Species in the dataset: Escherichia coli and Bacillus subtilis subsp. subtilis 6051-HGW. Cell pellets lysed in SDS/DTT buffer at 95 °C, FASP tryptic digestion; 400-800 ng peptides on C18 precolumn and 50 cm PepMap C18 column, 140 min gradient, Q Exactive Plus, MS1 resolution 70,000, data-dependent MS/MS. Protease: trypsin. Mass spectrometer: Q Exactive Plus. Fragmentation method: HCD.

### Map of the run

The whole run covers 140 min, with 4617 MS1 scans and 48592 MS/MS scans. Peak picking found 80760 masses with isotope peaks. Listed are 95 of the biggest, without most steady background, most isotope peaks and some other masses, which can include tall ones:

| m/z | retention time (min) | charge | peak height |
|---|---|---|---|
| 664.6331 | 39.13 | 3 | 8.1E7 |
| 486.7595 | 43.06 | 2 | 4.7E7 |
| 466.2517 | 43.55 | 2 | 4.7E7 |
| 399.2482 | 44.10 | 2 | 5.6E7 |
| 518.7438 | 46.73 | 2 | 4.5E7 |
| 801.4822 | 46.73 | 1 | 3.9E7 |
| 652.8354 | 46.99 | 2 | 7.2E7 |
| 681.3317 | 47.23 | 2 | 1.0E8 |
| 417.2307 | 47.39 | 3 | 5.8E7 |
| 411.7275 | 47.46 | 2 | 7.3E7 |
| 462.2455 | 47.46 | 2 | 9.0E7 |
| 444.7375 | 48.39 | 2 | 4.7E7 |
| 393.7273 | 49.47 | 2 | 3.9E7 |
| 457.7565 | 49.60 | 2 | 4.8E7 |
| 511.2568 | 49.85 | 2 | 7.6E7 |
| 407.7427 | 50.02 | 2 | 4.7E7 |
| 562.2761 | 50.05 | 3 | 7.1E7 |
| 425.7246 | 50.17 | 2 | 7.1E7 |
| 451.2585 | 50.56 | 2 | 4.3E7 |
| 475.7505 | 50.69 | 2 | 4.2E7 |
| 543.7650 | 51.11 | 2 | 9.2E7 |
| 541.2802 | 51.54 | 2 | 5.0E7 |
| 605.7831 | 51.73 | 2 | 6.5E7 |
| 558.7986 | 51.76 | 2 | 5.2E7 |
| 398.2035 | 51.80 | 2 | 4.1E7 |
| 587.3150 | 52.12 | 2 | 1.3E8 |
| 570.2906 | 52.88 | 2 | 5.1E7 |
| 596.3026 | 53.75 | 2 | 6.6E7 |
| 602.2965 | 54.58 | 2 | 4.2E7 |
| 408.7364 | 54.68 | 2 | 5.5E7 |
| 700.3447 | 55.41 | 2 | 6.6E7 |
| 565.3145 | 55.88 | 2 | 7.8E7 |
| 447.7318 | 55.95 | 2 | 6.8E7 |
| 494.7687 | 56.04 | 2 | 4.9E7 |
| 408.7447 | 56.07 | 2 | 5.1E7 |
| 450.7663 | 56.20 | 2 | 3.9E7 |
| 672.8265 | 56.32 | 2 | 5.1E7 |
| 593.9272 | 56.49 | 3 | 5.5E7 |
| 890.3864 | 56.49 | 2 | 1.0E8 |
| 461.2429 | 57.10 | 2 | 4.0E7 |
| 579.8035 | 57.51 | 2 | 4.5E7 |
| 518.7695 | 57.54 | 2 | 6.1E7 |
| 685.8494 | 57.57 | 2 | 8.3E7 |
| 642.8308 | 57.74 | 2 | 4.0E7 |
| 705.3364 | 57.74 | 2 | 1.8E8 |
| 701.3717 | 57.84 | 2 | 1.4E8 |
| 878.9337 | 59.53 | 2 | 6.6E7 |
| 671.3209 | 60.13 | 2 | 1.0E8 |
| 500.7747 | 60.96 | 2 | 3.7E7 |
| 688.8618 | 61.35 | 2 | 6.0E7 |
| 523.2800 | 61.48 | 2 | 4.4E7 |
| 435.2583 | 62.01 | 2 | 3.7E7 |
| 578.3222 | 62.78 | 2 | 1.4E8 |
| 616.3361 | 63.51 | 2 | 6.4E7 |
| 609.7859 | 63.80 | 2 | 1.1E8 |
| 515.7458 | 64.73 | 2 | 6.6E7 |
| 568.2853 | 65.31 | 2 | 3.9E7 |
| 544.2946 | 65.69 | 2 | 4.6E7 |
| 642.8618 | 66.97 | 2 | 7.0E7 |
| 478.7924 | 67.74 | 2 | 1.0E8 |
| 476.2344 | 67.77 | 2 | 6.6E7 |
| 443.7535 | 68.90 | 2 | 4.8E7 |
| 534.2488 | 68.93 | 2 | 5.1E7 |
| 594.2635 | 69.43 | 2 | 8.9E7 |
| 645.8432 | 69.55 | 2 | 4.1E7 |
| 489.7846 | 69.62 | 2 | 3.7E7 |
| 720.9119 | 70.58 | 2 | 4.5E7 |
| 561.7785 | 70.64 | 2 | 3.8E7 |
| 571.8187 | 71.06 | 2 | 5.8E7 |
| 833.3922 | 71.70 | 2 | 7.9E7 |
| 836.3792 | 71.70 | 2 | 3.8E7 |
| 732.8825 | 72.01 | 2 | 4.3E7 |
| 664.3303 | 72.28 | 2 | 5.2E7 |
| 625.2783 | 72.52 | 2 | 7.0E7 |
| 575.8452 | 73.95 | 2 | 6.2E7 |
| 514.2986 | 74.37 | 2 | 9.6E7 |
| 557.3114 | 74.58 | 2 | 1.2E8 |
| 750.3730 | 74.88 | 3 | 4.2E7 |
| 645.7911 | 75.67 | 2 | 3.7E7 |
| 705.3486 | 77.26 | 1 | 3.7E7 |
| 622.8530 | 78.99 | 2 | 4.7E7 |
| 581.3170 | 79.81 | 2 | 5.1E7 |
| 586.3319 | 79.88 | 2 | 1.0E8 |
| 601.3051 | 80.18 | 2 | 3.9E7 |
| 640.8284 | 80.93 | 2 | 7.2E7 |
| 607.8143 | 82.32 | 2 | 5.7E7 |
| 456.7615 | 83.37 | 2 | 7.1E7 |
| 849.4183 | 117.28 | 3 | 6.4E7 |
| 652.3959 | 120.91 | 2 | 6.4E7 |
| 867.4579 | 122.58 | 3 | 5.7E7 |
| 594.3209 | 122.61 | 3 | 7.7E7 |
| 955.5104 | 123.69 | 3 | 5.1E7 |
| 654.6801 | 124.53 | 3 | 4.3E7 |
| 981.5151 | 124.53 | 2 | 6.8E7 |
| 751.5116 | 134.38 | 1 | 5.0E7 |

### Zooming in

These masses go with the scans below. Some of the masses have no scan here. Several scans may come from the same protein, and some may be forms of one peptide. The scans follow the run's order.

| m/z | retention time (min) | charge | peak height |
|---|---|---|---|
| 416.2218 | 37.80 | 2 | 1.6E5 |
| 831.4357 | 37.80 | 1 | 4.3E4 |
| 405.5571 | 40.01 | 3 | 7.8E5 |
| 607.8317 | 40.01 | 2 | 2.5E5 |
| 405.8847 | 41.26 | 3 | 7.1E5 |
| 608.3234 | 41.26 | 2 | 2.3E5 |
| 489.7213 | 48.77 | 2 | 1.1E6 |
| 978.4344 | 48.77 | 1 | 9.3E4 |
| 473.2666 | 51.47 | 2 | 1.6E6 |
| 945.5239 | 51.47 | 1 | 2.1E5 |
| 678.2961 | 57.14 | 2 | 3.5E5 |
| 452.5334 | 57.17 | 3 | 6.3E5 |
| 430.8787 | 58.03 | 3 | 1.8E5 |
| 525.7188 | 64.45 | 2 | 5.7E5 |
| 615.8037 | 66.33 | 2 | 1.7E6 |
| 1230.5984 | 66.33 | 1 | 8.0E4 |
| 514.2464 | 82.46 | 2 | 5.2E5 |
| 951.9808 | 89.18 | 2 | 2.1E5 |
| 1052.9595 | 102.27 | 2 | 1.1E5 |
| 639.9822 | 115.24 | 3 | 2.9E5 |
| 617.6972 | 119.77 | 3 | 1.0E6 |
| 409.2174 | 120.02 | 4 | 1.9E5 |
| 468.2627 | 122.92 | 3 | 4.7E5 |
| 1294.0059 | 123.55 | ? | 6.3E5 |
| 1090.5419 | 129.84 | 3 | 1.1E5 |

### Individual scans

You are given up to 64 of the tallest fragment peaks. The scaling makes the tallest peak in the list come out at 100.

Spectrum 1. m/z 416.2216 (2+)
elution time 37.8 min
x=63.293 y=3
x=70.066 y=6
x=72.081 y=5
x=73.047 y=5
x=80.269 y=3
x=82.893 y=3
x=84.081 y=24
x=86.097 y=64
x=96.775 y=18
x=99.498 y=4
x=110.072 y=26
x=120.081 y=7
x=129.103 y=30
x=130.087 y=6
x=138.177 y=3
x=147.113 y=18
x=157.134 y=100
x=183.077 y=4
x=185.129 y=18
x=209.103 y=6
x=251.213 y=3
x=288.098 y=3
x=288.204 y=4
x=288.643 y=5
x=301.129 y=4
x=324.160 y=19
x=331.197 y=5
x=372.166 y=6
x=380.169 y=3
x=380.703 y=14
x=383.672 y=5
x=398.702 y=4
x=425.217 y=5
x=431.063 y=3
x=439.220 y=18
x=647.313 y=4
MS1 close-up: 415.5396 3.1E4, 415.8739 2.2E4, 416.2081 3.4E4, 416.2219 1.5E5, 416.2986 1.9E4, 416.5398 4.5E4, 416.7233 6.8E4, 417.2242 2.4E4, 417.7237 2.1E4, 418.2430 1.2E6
ID: AIAHYEK (95%)
From: Nicotinate phosphoribosyltransferase (pncB, Q8XDE8)
Ions assigned: a2 at 157.134, immonium L/I at 86.097, y1-H2O at 129.103, immonium H at 110.072, immonium K-NH3 at 84.081, y5²⁺ at 324.160, y3 at 439.220, b2 at 185.129, y1 at 147.113, y6²⁺ at 380.703, y1-NH3 at 130.087, internal AH at 209.103, internal AHY at 372.166, y4²⁺ at 288.643, y5 at 647.313, internal HY at 301.129

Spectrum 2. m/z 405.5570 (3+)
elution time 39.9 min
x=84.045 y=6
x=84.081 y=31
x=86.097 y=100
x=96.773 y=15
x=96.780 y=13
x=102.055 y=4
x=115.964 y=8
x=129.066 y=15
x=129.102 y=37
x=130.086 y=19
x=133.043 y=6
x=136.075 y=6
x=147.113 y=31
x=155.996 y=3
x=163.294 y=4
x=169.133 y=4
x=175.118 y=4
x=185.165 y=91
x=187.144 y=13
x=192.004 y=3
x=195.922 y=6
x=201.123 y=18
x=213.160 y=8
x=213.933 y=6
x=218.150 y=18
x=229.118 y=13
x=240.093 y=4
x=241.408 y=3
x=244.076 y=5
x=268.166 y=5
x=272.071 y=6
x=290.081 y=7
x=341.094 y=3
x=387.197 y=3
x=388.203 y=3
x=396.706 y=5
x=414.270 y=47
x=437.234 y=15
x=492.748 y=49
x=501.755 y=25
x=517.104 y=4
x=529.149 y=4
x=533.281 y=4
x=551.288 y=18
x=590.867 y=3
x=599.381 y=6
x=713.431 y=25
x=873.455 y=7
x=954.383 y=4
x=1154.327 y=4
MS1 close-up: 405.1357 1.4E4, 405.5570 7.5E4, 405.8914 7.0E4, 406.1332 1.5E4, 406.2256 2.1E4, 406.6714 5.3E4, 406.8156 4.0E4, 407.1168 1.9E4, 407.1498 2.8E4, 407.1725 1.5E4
ID: LVEC[Carbamidomethyl]NGKPVAK (99%)
From: Nicotinate phosphoribosyltransferase (pncB, Q8XDE8)
Ions assigned: immonium L/I at 86.097, a2 at 185.165, y9-H2O²⁺ at 492.748, y4 at 414.270, y1-H2O at 129.102, immonium K-NH3 at 84.081, y1 at 147.113, y9²⁺ at 501.755, y7 at 713.431, y1-NH3 at 130.086, y2 at 218.150, y10²⁺ at 551.288, y2-NH3 at 201.123, y8²⁺ at 437.234, internal VE at 229.118, b2 at 213.160, internal EC[Carbamidomethyl] at 290.081, y8 at 873.455, immonium E-H2O at 84.045, y6 at 599.381, immonium C(cam) at 133.043, internal EC[Carbamidomethyl]-H2O at 272.071, internal PVA at 268.166, immonium E at 102.055

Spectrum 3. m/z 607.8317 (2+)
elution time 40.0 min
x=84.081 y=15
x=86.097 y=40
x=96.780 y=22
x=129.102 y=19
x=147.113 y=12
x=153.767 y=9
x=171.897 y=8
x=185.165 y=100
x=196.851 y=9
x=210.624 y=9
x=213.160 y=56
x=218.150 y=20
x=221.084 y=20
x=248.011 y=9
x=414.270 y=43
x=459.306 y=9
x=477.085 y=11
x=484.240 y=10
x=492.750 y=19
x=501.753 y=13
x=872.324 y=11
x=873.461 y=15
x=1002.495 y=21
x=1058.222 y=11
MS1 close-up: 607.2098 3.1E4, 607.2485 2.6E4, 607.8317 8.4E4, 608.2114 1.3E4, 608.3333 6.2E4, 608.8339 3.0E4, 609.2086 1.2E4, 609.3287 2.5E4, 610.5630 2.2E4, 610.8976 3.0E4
The same neutral mass as scan 2, in a different charge state and at about the same time. Recurring here: scan 2's b2, y1, y2, y4, y8 and y9²⁺.
ID: LVEC[Carbamidomethyl]NGKPVAK (99%)
From: Nicotinate phosphoribosyltransferase (pncB, Q8XDE8)
Ions assigned: a2 at 185.165, b2 at 213.160, y4 at 414.270, immonium L/I at 86.097, y9 at 1002.495, y2 at 218.150, y9-H2O²⁺ at 492.750, y1-H2O at 129.102, y8 at 873.461, immonium K-NH3 at 84.081, y9²⁺ at 501.753, y1 at 147.113

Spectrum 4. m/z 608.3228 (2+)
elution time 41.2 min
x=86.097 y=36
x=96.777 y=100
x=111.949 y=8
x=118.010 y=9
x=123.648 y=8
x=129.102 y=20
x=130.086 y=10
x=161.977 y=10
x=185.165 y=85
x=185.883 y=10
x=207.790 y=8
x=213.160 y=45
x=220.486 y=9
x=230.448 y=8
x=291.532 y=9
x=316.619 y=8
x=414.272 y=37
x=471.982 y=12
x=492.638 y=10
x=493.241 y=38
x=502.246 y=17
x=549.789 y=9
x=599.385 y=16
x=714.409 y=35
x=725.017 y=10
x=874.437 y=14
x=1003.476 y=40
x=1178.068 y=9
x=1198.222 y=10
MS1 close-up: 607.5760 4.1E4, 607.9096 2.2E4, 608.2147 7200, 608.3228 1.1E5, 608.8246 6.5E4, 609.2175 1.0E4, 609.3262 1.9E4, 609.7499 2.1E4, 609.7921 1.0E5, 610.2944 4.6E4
Against scan 2, the neutral mass is about 0.98 Da heavier. Recurring here: that scan's b2, y4 and y6. Shifted by that mass, divided by the ion's charge: that scan's y7 to 714.409, y8 to 874.437, y9²⁺ to 502.246.
ID: LVEC[Carbamidomethyl]N[Deamidated]GKPVAK (99%)
From: Nicotinate phosphoribosyltransferase (pncB, Q8XDE8)
Ions assigned: a2 at 185.165, b2 at 213.160, y9 at 1003.476, y9-H2O²⁺ at 493.241, y4 at 414.272, immonium L/I at 86.097, y7 at 714.409, y1-H2O at 129.102, y9²⁺ at 502.246, y6 at 599.385, y8 at 874.437, y1-NH3 at 130.086

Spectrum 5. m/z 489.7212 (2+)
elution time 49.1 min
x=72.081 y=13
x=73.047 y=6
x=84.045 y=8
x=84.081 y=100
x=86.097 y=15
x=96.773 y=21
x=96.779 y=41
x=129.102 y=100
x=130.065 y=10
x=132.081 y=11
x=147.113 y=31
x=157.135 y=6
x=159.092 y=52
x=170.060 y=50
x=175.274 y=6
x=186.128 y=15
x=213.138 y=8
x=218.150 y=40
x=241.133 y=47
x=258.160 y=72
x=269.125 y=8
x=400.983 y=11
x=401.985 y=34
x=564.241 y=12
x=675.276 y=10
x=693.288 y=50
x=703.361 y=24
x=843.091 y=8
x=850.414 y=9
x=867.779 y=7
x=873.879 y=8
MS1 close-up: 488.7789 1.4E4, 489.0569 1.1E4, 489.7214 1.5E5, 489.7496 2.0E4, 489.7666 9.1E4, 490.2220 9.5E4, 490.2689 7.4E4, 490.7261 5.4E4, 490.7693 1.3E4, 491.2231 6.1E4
ID: WVEC[Carbamidomethyl]ADAK (99%)
From: Peptide chain release factor 3 (prfC, P0A7I6)
Ions assigned: y1-H2O at 129.102, immonium K-NH3 at 84.081, a2 at 258.160, immonium W at 159.092, y6 at 693.288, y2 at 218.150, y1 at 147.113, immonium V at 72.081, y5 at 564.241, y6-H2O at 675.276, immonium E-H2O at 84.045

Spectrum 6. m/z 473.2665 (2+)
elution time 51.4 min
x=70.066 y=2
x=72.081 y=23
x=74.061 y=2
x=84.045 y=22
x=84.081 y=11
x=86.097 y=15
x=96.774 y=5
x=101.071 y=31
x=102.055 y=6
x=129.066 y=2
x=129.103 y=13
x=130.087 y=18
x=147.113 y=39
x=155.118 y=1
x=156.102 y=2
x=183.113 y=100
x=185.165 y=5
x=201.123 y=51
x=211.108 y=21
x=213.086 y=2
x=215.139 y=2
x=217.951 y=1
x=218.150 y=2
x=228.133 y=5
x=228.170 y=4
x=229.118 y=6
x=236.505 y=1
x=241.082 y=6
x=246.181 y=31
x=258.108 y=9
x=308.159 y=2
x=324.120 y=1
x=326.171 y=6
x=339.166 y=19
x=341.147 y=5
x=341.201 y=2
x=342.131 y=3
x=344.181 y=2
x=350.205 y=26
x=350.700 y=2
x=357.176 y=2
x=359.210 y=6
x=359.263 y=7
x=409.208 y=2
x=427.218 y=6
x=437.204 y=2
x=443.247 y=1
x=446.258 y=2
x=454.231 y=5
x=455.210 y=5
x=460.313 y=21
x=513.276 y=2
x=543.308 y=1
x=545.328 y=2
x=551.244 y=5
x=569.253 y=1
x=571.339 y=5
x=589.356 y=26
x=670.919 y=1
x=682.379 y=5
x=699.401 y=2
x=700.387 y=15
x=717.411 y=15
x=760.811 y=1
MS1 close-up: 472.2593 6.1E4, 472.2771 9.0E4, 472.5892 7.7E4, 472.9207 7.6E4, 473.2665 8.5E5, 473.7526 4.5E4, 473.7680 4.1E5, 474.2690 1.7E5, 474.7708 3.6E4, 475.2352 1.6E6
ID: EVQETIVK (99%)
From: Nicotinate phosphoribosyltransferase (pncB, Q8XDE8)
Ions assigned: a2 at 201.123, y1 at 147.113, y2 at 246.181, immonium Q at 101.071, y6-H2O²⁺ at 350.205, y5 at 589.356, immonium V at 72.081, immonium E-H2O at 84.045, y4 at 460.313, b2-H2O at 211.108, b3-H2O at 339.166, y1-NH3 at 130.087, immonium L/I at 86.097, y6-NH3 at 700.387, y6 at 717.411, y1-H2O at 129.103, immonium K-NH3 at 84.081, internal QE at 258.108, y3 at 359.263, a1 at 102.055, b2 at 229.118, y6²⁺ at 359.210, internal ETI-H2O at 326.171, y5-H2O at 571.339, internal VQ at 228.133, y2-H2O at 228.170, internal TI at 215.139, immonium T at 74.061, internal ETI at 344.181, y6-NH3²⁺ at 350.700, y6-H2O at 699.401, b3 at 357.176, b5-H2O at 569.253, internal ETIV at 443.247

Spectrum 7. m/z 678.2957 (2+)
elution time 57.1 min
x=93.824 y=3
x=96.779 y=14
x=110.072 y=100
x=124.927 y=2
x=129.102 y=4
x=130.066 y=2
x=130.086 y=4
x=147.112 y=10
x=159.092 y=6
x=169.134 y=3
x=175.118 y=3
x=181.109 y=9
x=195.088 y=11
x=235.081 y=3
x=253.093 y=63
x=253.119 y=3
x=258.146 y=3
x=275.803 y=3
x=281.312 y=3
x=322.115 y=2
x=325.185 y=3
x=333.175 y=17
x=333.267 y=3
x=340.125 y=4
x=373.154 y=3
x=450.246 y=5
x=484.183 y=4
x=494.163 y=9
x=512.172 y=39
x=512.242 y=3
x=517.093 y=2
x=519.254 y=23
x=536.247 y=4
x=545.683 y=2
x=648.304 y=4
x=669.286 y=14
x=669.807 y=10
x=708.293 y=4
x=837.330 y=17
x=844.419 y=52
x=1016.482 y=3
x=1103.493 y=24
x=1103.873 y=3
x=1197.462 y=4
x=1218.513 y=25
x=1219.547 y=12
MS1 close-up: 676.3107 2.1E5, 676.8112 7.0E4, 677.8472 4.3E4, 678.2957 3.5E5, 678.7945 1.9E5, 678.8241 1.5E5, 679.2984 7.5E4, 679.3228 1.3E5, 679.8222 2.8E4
ID: HDSGDPVEWGEK (99%)
From: Nicotinate phosphoribosyltransferase (pncB, Q8XDE8)
Ions assigned: immonium H at 110.072, b2 at 253.093, y7 at 844.419, b5 at 512.172, y11 at 1218.513, y10 at 1103.493, y4 at 519.254, y3 at 333.175, b8 at 837.330, precursor-H2O²⁺ at 669.286, y1 at 147.112, b5-H2O at 494.163, immonium W at 159.092, y1-NH3 at 130.086, y5 at 648.304, b7 at 708.293, y1-H2O at 129.102, b3 at 340.125, y2-H2O at 258.146, b2-H2O at 235.081, b3-H2O at 322.115

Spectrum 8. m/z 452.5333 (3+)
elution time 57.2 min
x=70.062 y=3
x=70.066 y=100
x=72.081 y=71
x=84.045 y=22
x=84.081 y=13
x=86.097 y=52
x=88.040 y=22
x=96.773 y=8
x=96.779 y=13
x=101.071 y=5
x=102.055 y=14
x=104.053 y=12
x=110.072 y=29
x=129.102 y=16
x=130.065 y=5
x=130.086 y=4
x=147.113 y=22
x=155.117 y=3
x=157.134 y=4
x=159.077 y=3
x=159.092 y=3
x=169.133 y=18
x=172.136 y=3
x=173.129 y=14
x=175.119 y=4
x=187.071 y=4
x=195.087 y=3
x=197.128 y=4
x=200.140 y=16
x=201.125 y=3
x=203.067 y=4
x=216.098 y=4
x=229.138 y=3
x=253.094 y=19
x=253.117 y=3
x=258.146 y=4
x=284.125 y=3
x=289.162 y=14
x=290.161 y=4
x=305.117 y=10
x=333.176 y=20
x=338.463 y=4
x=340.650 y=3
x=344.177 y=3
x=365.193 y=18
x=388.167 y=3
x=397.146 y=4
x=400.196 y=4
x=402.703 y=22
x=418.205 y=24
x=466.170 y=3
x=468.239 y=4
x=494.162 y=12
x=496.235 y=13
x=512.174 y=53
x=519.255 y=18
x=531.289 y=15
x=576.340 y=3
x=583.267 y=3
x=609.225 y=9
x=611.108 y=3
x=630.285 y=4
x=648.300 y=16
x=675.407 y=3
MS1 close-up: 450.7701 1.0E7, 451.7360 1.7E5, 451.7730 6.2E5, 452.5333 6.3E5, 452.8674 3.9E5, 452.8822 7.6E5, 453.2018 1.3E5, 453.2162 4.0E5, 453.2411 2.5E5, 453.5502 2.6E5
Same neutral mass as scan 7, at another charge and at about the same time. The peaks in common include that scan's b2, b5, y1, y3, y4 and y5.
ID: HDSGDPVEWGEK (99%)
From: Nicotinate phosphoribosyltransferase (pncB, Q8XDE8)
Ions assigned: immonium P at 70.066, immonium V at 72.081, b5 at 512.174, immonium H at 110.072, y1 at 147.113, immonium E-H2O at 84.045, immonium D at 88.040, y3 at 333.176, b2 at 253.094, internal PV-CO at 169.133, y4 at 519.255, y1-H2O at 129.102, y5 at 648.300, immonium E at 102.055, immonium K-NH3 at 84.081, b5-H2O at 494.162, b6²⁺ at 305.117, b6 at 609.225, internal PV at 197.128, y5-H2O at 630.285, y1-NH3 at 130.086, b4 at 397.146, y2-H2O at 258.146, internal DS at 203.067, internal GE at 187.071, immonium W at 159.092, internal GE-CO at 159.077
Likely interfering peptide: HGLGMSDQIENR/3 at m/z 452.88, with y1 at 175.119, b2 at 195.087, y2 at 289.162, b4 at 365.193, y3 at 418.205, b5 at 496.235, y4 at 531.289, b6 at 583.267

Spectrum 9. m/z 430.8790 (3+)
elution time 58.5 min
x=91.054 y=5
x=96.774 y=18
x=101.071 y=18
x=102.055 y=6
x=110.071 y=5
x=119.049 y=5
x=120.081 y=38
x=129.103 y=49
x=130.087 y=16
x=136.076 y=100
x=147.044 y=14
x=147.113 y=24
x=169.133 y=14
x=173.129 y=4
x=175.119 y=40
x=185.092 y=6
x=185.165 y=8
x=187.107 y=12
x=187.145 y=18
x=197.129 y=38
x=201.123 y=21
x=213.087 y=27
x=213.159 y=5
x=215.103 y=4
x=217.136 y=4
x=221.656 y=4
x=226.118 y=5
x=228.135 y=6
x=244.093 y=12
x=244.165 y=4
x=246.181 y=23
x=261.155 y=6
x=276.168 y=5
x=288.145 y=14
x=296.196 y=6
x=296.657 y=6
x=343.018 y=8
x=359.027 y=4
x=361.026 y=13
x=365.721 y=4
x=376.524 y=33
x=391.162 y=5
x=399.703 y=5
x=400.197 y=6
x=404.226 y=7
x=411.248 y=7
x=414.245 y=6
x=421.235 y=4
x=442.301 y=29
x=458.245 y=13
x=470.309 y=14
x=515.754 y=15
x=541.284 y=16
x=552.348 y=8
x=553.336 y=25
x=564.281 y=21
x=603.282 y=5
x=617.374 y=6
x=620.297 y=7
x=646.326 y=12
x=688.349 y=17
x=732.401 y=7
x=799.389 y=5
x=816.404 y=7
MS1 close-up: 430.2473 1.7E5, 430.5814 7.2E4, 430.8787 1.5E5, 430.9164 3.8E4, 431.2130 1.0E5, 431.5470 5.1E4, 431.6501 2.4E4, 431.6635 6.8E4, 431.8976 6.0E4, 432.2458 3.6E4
ID: YPDVQFHQTR (99%)
From: Peptide chain release factor 3 (prfC, P0A7I6)
Ions assigned: immonium Y at 136.076, y1 at 175.119, immonium F at 120.081, y9³⁺ at 376.524, y9²⁺ at 564.281, immonium Q at 101.071, y5 at 688.349, y4 at 541.284, y8²⁺ at 515.754, y7²⁺ at 458.245, y6 at 816.404, y3 at 404.226, y6-NH3²⁺ at 400.197, y6-H2O²⁺ at 399.703, b5 at 603.282, immonium H at 110.071, y6-NH3 at 799.389, y2 at 276.168

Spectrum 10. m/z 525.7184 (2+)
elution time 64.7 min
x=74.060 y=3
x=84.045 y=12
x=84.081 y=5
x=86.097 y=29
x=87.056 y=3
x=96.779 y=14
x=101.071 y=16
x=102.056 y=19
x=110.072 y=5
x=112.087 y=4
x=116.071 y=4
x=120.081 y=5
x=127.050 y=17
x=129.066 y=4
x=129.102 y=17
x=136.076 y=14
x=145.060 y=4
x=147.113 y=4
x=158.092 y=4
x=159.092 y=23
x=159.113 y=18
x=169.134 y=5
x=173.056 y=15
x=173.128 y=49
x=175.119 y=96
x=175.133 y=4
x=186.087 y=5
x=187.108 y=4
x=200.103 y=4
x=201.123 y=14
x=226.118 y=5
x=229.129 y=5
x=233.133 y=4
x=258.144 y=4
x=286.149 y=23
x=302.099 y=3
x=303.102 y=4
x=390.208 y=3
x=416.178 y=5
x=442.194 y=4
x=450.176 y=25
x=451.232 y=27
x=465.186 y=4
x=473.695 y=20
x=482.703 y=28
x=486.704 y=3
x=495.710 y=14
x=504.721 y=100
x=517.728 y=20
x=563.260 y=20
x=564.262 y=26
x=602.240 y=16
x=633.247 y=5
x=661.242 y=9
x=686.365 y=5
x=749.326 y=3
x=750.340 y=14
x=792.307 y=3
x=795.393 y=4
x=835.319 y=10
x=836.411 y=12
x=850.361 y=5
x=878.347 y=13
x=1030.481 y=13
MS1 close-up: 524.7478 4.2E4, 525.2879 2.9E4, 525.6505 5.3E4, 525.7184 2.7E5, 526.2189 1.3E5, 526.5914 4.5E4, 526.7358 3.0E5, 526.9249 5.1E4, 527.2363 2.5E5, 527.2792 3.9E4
ID: GDEWIC[Carbamidomethyl]DR (98%)
From: Iron-sulfur cluster assembly protein CyaY (cyaY, P27838)
Ions assigned: y1 at 175.119, immonium L/I at 86.097, y3 at 450.176, immonium W at 159.092, y4 at 563.260, immonium E at 102.056, b2 at 173.056, immonium E-H2O at 84.045, y1-NH3 at 158.092, a2 at 145.060, immonium R-NH3 at 112.087, b3 at 302.099

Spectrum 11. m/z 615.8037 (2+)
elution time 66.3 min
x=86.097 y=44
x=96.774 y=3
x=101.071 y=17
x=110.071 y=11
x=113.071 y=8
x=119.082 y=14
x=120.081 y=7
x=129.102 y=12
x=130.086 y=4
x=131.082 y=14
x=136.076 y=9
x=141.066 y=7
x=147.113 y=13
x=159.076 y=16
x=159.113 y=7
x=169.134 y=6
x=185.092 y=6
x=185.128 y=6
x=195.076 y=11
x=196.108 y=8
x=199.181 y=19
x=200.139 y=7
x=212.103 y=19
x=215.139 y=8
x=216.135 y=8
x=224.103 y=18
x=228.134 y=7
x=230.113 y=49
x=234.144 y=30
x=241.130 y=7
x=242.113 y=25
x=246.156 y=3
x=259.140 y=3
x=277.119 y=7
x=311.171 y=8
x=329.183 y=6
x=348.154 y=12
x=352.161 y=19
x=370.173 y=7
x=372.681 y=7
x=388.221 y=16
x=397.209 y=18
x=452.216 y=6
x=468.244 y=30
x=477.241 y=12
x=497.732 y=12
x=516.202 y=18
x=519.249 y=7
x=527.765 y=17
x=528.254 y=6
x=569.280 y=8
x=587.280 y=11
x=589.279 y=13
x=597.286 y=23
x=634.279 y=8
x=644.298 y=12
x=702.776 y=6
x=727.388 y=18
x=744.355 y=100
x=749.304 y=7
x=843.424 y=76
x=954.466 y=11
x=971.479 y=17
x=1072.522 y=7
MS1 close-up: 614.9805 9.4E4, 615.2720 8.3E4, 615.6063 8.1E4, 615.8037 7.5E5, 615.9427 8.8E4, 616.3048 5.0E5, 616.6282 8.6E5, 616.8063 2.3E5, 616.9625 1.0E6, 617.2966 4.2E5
ID: GTTQVFEAYSK (99%)
From: Erythronate-4-phosphate dehydrogenase (pdxB, P05459)
Ions assigned: y6 at 744.355, y7 at 843.424, internal TQ at 230.113, y2 at 234.144, y4 at 468.244, b3-H2O at 242.113, y5 at 597.286, internal TQ-H2O at 212.103, y3 at 397.209, y8 at 971.479, immonium Q at 101.071, y9-H2O²⁺ at 527.765, b2 at 159.076, a2 at 131.082, y1 at 147.113, y8-H2O²⁺ at 477.241, y1-H2O at 129.102, internal FEA at 348.154, immonium Y at 136.076, y2-H2O at 216.135, internal TQV-H2O at 311.171, internal QV-CO at 200.139, b4-H2O at 370.173, internal FE at 277.119, y9 at 1072.522, b2-H2O at 141.066, internal QV at 228.134, y6²⁺ at 372.681, immonium F at 120.081, y9-NH3²⁺ at 528.254, internal TQV at 329.183, y1-NH3 at 130.086

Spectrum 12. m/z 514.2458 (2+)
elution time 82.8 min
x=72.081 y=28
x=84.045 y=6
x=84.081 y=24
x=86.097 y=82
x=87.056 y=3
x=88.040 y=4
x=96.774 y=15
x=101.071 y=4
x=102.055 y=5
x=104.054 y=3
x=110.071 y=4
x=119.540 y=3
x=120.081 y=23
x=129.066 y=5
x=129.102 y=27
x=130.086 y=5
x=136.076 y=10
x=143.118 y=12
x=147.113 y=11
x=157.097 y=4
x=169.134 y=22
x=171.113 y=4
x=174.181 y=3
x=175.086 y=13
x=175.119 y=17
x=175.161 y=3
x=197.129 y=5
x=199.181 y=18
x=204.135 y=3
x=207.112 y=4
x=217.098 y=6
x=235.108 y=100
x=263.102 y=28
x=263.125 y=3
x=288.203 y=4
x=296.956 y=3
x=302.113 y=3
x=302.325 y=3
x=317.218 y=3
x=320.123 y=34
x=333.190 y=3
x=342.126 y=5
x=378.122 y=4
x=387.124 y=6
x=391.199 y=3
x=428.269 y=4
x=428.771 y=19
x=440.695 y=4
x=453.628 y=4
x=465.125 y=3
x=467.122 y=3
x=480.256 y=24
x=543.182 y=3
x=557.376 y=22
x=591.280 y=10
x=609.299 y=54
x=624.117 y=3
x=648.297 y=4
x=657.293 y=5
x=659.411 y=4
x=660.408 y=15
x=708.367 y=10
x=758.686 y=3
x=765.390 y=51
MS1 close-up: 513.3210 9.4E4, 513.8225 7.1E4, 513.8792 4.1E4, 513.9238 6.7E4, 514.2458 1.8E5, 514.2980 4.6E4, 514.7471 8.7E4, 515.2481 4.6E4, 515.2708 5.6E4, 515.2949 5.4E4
ID: DFGVEFASR (99%)
From: Nicotinate phosphoribosyltransferase (pncB, Q8XDE8)
Ions assigned: a2 at 235.108, y5 at 609.299, y7 at 765.390, b3 at 320.123, immonium V at 72.081, b2 at 263.102, internal GV-CO at 129.102, y4 at 480.256, immonium F at 120.081, y1 at 175.119, y6 at 708.367, immonium E-H2O at 84.045, immonium E at 102.055, internal GV at 157.097, a1 at 88.040, b3-H2O at 302.113, y3 at 333.190

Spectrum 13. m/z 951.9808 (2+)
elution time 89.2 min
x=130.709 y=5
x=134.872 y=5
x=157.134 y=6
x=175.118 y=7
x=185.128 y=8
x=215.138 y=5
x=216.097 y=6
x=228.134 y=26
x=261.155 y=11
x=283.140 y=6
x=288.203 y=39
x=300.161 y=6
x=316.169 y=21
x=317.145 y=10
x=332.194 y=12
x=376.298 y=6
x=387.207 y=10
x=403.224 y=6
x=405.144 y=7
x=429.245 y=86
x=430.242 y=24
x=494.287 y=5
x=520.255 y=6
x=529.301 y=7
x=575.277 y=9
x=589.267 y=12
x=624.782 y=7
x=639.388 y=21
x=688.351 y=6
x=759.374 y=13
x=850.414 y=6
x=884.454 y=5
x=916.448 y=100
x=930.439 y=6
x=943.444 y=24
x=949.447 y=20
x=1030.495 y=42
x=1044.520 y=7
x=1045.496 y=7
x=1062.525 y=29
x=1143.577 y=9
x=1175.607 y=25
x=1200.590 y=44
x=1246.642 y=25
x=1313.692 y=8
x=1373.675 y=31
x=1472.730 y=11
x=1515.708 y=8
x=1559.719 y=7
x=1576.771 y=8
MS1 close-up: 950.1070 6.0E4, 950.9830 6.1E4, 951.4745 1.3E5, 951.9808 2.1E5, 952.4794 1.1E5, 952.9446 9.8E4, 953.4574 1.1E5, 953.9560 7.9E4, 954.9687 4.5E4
ID: GAVVDNTALLTC[Carbamidomethyl]LNEGQK (99%)
From: Erythronate-4-phosphate dehydrogenase (pdxB, P05459)
Ions assigned: y9 at 1062.525, b3 at 228.134, y10 at 1175.607, y11 at 1246.642, y8 at 949.447, y3 at 332.194, y5 at 575.277, y14 at 1576.771, y9-NH3 at 1045.496, y9-H2O at 1044.520, y14-NH3 at 1559.719, y6 at 688.351
Likely interfering peptide: AIMASDLGLNPNSAGSDIR/2 at m/z 951.48, with y1 at 175.118, b2 at 185.128, y2 at 288.203, b3 at 316.169, b4 at 387.207, b6 at 589.267, b8 at 759.374, y9 at 916.448, y10 at 1030.495, y11 at 1143.577, y12 at 1200.590

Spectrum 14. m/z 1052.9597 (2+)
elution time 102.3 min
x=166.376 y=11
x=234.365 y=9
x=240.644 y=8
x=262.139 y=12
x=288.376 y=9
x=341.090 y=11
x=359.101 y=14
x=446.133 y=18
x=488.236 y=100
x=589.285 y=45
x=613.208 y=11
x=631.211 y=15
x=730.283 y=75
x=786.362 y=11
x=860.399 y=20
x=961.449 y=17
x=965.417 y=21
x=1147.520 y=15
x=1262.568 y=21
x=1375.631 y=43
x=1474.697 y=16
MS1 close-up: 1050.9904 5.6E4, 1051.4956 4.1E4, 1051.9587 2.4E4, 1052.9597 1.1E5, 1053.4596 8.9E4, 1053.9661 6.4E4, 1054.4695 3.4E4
ID: C[Carbamidomethyl]SQ[Ammonia-loss]SGQVLDWTGDVTPEDK (75%); alternatively none of these (25%)
From: NAD-dependent protein deacylase (cobB, Q8X8E0), if the peptide is right
Ions assigned: y4 at 488.236, b7 at 730.283, y5 at 589.285, y12 at 1375.631, y11 at 1262.568, y8 at 860.399, b4 at 446.133, y9 at 961.449, y13 at 1474.697, y10 at 1147.520, b6 at 631.211, b3 at 359.101, y2 at 262.139, b3-H2O at 341.090, y7-NH3 at 786.362, b6-H2O at 613.208

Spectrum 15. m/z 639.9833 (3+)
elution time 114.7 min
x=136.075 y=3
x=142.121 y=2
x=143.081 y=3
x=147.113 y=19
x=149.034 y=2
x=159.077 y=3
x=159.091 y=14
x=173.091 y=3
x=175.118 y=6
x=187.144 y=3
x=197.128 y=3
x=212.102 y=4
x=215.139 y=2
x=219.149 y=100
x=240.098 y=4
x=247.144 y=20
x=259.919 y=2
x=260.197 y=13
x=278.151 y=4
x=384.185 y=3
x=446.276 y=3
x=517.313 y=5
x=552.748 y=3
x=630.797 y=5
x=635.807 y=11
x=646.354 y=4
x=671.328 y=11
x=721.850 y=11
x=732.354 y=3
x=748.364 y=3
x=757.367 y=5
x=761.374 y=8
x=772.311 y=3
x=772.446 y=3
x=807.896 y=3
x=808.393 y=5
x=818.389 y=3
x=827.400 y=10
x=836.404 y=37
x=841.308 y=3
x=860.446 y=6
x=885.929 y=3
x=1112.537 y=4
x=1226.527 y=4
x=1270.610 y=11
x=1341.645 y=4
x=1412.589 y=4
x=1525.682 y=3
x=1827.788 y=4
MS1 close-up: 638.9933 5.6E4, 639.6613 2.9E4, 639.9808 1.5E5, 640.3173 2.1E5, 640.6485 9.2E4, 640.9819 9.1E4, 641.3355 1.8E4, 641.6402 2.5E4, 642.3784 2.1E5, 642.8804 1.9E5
ID: FVGTATAGTDHVDEAWLK (99%)
From: Erythronate-4-phosphate dehydrogenase (pdxB, P05459)
Ions assigned: a2 at 219.149, y16²⁺ at 836.404, b2 at 247.144, y1 at 147.113, immonium W at 159.091, y2 at 260.197, y12²⁺ at 671.328, y13²⁺ at 721.850, y11²⁺ at 635.807, y11 at 1270.610, y16-H2O²⁺ at 827.400, y6 at 761.374, y7 at 860.446, y14²⁺ at 757.367, y4 at 517.313, y15²⁺ 13C at 808.393, y12 at 1341.645, y9 at 1112.537, y5 at 646.354, y15²⁺ at 807.896, y14-H2O²⁺ at 748.364, y17²⁺ at 885.929, y3 at 446.276, internal TA at 173.091, internal GT at 159.077

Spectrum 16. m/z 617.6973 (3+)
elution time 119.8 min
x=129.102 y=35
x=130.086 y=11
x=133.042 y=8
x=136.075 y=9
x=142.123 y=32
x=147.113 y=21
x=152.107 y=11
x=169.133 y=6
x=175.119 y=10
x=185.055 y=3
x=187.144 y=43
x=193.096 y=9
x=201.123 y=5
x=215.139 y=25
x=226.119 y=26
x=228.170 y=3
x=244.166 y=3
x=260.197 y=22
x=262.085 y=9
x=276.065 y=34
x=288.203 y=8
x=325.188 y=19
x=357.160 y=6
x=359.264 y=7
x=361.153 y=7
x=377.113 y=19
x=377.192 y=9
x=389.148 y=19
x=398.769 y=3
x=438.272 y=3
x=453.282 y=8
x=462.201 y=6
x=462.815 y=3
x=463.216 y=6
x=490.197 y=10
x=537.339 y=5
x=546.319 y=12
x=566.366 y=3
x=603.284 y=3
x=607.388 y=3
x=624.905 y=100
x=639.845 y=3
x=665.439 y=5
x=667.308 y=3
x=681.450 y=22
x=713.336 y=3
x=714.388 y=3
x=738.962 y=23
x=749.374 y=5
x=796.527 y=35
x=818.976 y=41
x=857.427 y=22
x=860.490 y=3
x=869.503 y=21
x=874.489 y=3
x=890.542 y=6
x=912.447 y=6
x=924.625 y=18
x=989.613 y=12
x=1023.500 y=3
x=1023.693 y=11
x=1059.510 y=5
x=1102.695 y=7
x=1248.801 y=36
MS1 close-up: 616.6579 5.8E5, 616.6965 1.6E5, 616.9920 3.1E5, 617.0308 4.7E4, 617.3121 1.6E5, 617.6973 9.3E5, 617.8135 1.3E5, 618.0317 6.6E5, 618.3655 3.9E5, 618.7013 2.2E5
ID: LTC[Carbamidomethyl]DIPQVKPLNIVIK (99%)
From: Nicotinate phosphoribosyltransferase (pncB, Q8XDE8)
Ions assigned: y11²⁺ at 624.905, a2 at 187.144, y14²⁺ at 818.976, y11 at 1248.801, y7 at 796.527, y1-H2O at 129.102, internal C[Carbamidomethyl]D at 276.065, internal PQ at 226.119, b2 at 215.139, y13²⁺ at 738.962, y12²⁺ at 681.450, y2 at 260.197, y1 at 147.113, y15²⁺ at 869.503, internal PQV at 325.188, internal TC[Carbamidomethyl]D at 377.113, internal C[Carbamidomethyl]DI at 389.148, y8 at 924.625, y14³⁺ at 546.319, y9 at 1023.693, y1-NH3 at 130.086, b4 at 490.197, internal TC[Carbamidomethyl] at 262.085, immonium C(cam) at 133.042, internal PQVK at 453.282, y3 at 359.264, b3-H2O at 357.160, a4 at 462.201, internal PLNIV at 537.339, y8²⁺ at 462.815, b5 at 603.284, internal IPQV at 438.272, internal VK at 228.170, y15-H2O²⁺ at 860.490, y7²⁺ at 398.769

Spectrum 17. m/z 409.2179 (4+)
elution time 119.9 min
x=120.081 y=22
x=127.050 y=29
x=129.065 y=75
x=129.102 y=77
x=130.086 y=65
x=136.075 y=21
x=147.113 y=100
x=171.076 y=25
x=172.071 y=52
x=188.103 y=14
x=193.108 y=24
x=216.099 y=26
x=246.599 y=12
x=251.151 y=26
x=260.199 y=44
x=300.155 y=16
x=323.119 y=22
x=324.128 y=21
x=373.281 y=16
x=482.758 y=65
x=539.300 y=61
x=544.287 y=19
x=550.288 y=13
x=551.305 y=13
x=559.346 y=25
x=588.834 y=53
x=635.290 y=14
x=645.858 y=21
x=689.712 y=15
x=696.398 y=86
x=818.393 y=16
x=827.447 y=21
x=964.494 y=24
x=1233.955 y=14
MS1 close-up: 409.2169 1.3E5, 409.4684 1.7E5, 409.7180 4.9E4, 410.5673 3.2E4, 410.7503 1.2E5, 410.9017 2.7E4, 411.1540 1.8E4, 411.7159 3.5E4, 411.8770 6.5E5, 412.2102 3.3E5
ID: AGNTNVIHMHGELLK (99%)
From: NAD-dependent protein deacylase (cobB, Q8X8E0)
Ions assigned: y1 at 147.113, y6 at 696.398, y1-H2O at 129.102, b2 at 129.065, y8²⁺ at 482.758, y1-NH3 at 130.086, y9²⁺ at 539.300, y10²⁺ at 588.834, internal GN at 172.071, y2 at 260.199, internal IH at 251.151, internal NT at 216.099, y5 at 559.346, y8 at 964.494, y11²⁺ at 645.858, y7 at 827.447, y3 at 373.281, internal GEL at 300.155, internal NT-CO at 188.103

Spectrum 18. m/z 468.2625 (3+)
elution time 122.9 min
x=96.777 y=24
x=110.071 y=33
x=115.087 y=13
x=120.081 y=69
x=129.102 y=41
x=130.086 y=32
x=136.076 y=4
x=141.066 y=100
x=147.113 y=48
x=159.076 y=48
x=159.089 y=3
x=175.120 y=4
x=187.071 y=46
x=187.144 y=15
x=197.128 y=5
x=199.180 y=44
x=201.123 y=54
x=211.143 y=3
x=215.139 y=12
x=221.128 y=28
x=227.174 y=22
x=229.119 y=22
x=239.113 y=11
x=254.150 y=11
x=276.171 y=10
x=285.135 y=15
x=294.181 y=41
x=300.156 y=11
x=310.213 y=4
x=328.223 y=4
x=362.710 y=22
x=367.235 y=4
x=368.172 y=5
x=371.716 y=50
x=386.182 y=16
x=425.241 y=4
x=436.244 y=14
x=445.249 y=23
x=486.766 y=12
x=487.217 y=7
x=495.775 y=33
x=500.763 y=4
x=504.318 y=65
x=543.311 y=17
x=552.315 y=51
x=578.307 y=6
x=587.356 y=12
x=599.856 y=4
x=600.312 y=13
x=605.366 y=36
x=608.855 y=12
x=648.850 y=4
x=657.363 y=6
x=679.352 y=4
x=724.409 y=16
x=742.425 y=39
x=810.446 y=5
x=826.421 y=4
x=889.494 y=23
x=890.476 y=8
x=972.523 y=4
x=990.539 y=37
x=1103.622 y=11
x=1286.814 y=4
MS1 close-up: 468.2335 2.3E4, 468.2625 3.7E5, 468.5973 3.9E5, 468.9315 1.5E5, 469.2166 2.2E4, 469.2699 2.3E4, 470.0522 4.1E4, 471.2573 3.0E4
ID: ADILTFHTPLFK (99%)
From: Erythronate-4-phosphate dehydrogenase (pdxB, P05459)
Ions assigned: immonium F at 120.081, y4 at 504.318, internal DI-CO at 201.123, y9²⁺ at 552.315, y6²⁺ at 371.716, a2 at 159.076, y1 at 147.113, b2 at 187.071, internal IL-CO at 199.180, y1-H2O at 129.102, y2 at 294.181, y6 at 742.425, y8 at 990.539, y5 at 605.366, immonium H at 110.071, y8²⁺ at 495.775, y1-NH3 at 130.086, y7²⁺ at 445.249, y7 at 889.494, internal DI at 229.119, internal IL at 227.174, y6-H2O²⁺ at 362.710, y9-H2O²⁺ at 543.311, internal TFH at 386.182, y6-H2O at 724.409, internal FH at 285.135, internal LT-CO at 187.144, y7-H2O²⁺ at 436.244, y10²⁺ at 608.855, y8-H2O²⁺ at 486.766, internal LT at 215.139, y5-H2O at 587.356, y9 at 1103.622, b3 at 300.156, internal HT at 239.113, y2-H2O at 276.171, y11-H2O²⁺ at 657.363, internal TFH-H2O at 368.172, internal LT-H2O at 197.128, y8-H2O at 972.523, internal ILT-H2O at 310.213, internal ILT at 328.223, y10-H2O²⁺ at 599.856, internal PL at 211.143

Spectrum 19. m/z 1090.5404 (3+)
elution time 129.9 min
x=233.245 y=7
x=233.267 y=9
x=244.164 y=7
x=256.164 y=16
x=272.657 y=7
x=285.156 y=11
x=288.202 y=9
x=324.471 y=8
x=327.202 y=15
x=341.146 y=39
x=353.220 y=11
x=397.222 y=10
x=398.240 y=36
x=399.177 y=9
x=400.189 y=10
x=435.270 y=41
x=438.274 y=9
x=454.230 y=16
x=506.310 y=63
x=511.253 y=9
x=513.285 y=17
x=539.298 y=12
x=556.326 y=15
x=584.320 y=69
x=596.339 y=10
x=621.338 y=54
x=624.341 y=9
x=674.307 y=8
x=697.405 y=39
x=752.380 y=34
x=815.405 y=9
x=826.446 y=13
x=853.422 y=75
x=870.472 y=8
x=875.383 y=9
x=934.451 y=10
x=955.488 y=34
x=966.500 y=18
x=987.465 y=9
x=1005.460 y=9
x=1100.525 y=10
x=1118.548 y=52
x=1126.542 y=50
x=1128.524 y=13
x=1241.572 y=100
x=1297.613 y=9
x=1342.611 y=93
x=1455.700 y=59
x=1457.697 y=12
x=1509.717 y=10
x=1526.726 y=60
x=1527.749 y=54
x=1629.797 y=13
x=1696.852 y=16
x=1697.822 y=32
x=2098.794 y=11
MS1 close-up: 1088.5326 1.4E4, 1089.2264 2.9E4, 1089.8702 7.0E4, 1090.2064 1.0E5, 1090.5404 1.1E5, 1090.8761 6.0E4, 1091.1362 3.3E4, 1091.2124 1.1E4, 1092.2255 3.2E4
ID: AALAAWLEEYPDQLGIALTDC[Carbamidomethyl]ITMDAFLR selected as M+2 (95%)
From: Nicotinate phosphoribosyltransferase (pncB, Q8XDE8)
Ions assigned: y10 at 1241.572, y11 at 1342.611, y7 at 853.422, b6 at 584.320, y4 at 506.310, y13 at 1526.726, y12 at 1455.700, y5 at 621.338, b10 at 1118.548, y9 at 1126.542, y3 at 435.270, b7 at 697.405, internal PDQ at 341.146, b5 at 398.240, b9 at 955.488, y6 at 752.380, y8 at 966.500, internal PDQL at 454.230, b3 at 256.164, y15 at 1696.852, a6 at 556.326, b4 at 327.202, b8 at 826.446, y13-NH3 at 1509.717, b10-H2O at 1100.525, internal PDQLG at 511.253, y2 at 288.202

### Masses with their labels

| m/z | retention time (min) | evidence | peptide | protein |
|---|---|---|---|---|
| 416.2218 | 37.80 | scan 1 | AIAHYEK | pncB |
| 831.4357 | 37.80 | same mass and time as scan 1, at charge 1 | AIAHYEK | pncB |
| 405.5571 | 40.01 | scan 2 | LVEC[Carbamidomethyl]NGKPVAK | pncB |
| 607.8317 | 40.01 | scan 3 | LVEC[Carbamidomethyl]NGKPVAK | pncB |
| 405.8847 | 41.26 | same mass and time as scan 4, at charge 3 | LVEC[Carbamidomethyl]N[Deamidated]GKPVAK | pncB |
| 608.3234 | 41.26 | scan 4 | LVEC[Carbamidomethyl]N[Deamidated]GKPVAK | pncB |
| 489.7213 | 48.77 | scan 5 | WVEC[Carbamidomethyl]ADAK | prfC |
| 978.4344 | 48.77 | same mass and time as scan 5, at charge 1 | WVEC[Carbamidomethyl]ADAK | prfC |
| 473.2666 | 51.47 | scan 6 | EVQETIVK | pncB |
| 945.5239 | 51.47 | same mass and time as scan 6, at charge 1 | EVQETIVK | pncB |
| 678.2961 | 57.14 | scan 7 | HDSGDPVEWGEK | pncB |
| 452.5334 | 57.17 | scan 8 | HDSGDPVEWGEK | pncB |
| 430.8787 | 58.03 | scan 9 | YPDVQFHQTR | prfC |
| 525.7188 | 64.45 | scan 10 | GDEWIC[Carbamidomethyl]DR | cyaY |
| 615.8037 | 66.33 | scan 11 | GTTQVFEAYSK | pdxB |
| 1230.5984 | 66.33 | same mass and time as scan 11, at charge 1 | GTTQVFEAYSK | pdxB |
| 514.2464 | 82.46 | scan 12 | DFGVEFASR | pncB |
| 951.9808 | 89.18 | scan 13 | GAVVDNTALLTC[Carbamidomethyl]LNEGQK | pdxB |
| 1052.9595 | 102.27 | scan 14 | C[Carbamidomethyl]SQ[Ammonia-loss]SGQVLDWTGDVTPEDK (uncertain) | cobB, if the peptide is right |
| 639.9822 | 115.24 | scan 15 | FVGTATAGTDHVDEAWLK | pdxB |
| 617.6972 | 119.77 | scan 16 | LTC[Carbamidomethyl]DIPQVKPLNIVIK | pncB |
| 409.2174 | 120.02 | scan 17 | AGNTNVIHMHGELLK | cobB |
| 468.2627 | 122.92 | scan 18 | ADILTFHTPLFK | pdxB |
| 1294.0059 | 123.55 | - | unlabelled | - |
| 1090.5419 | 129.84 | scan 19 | AALAAWLEEYPDQLGIALTDC[Carbamidomethyl]ITMDAFLR selected as M+2 | pncB |

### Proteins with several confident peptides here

- Scans 1, 2, 3, 4, 6, 7, 8, 12, 16 and 19: 7 peptides of Nicotinate phosphoribosyltransferase (pncB, Q8XDE8). These scans cover residues 183-190, 239-276, 282-300 and 342-368 of its 400 residues.
- Scans 5 and 9: 2 peptides of Peptide chain release factor 3 (prfC, P0A7I6). These scans cover residues 473-480 and 518-527 of its 529 residues.
- Scans 11, 13, 15 and 18: 4 peptides of Erythronate-4-phosphate dehydrogenase (pdxB, P05459). These scans cover residues 61-78, 168-179, 209-226 and 266-276 of its 378 residues.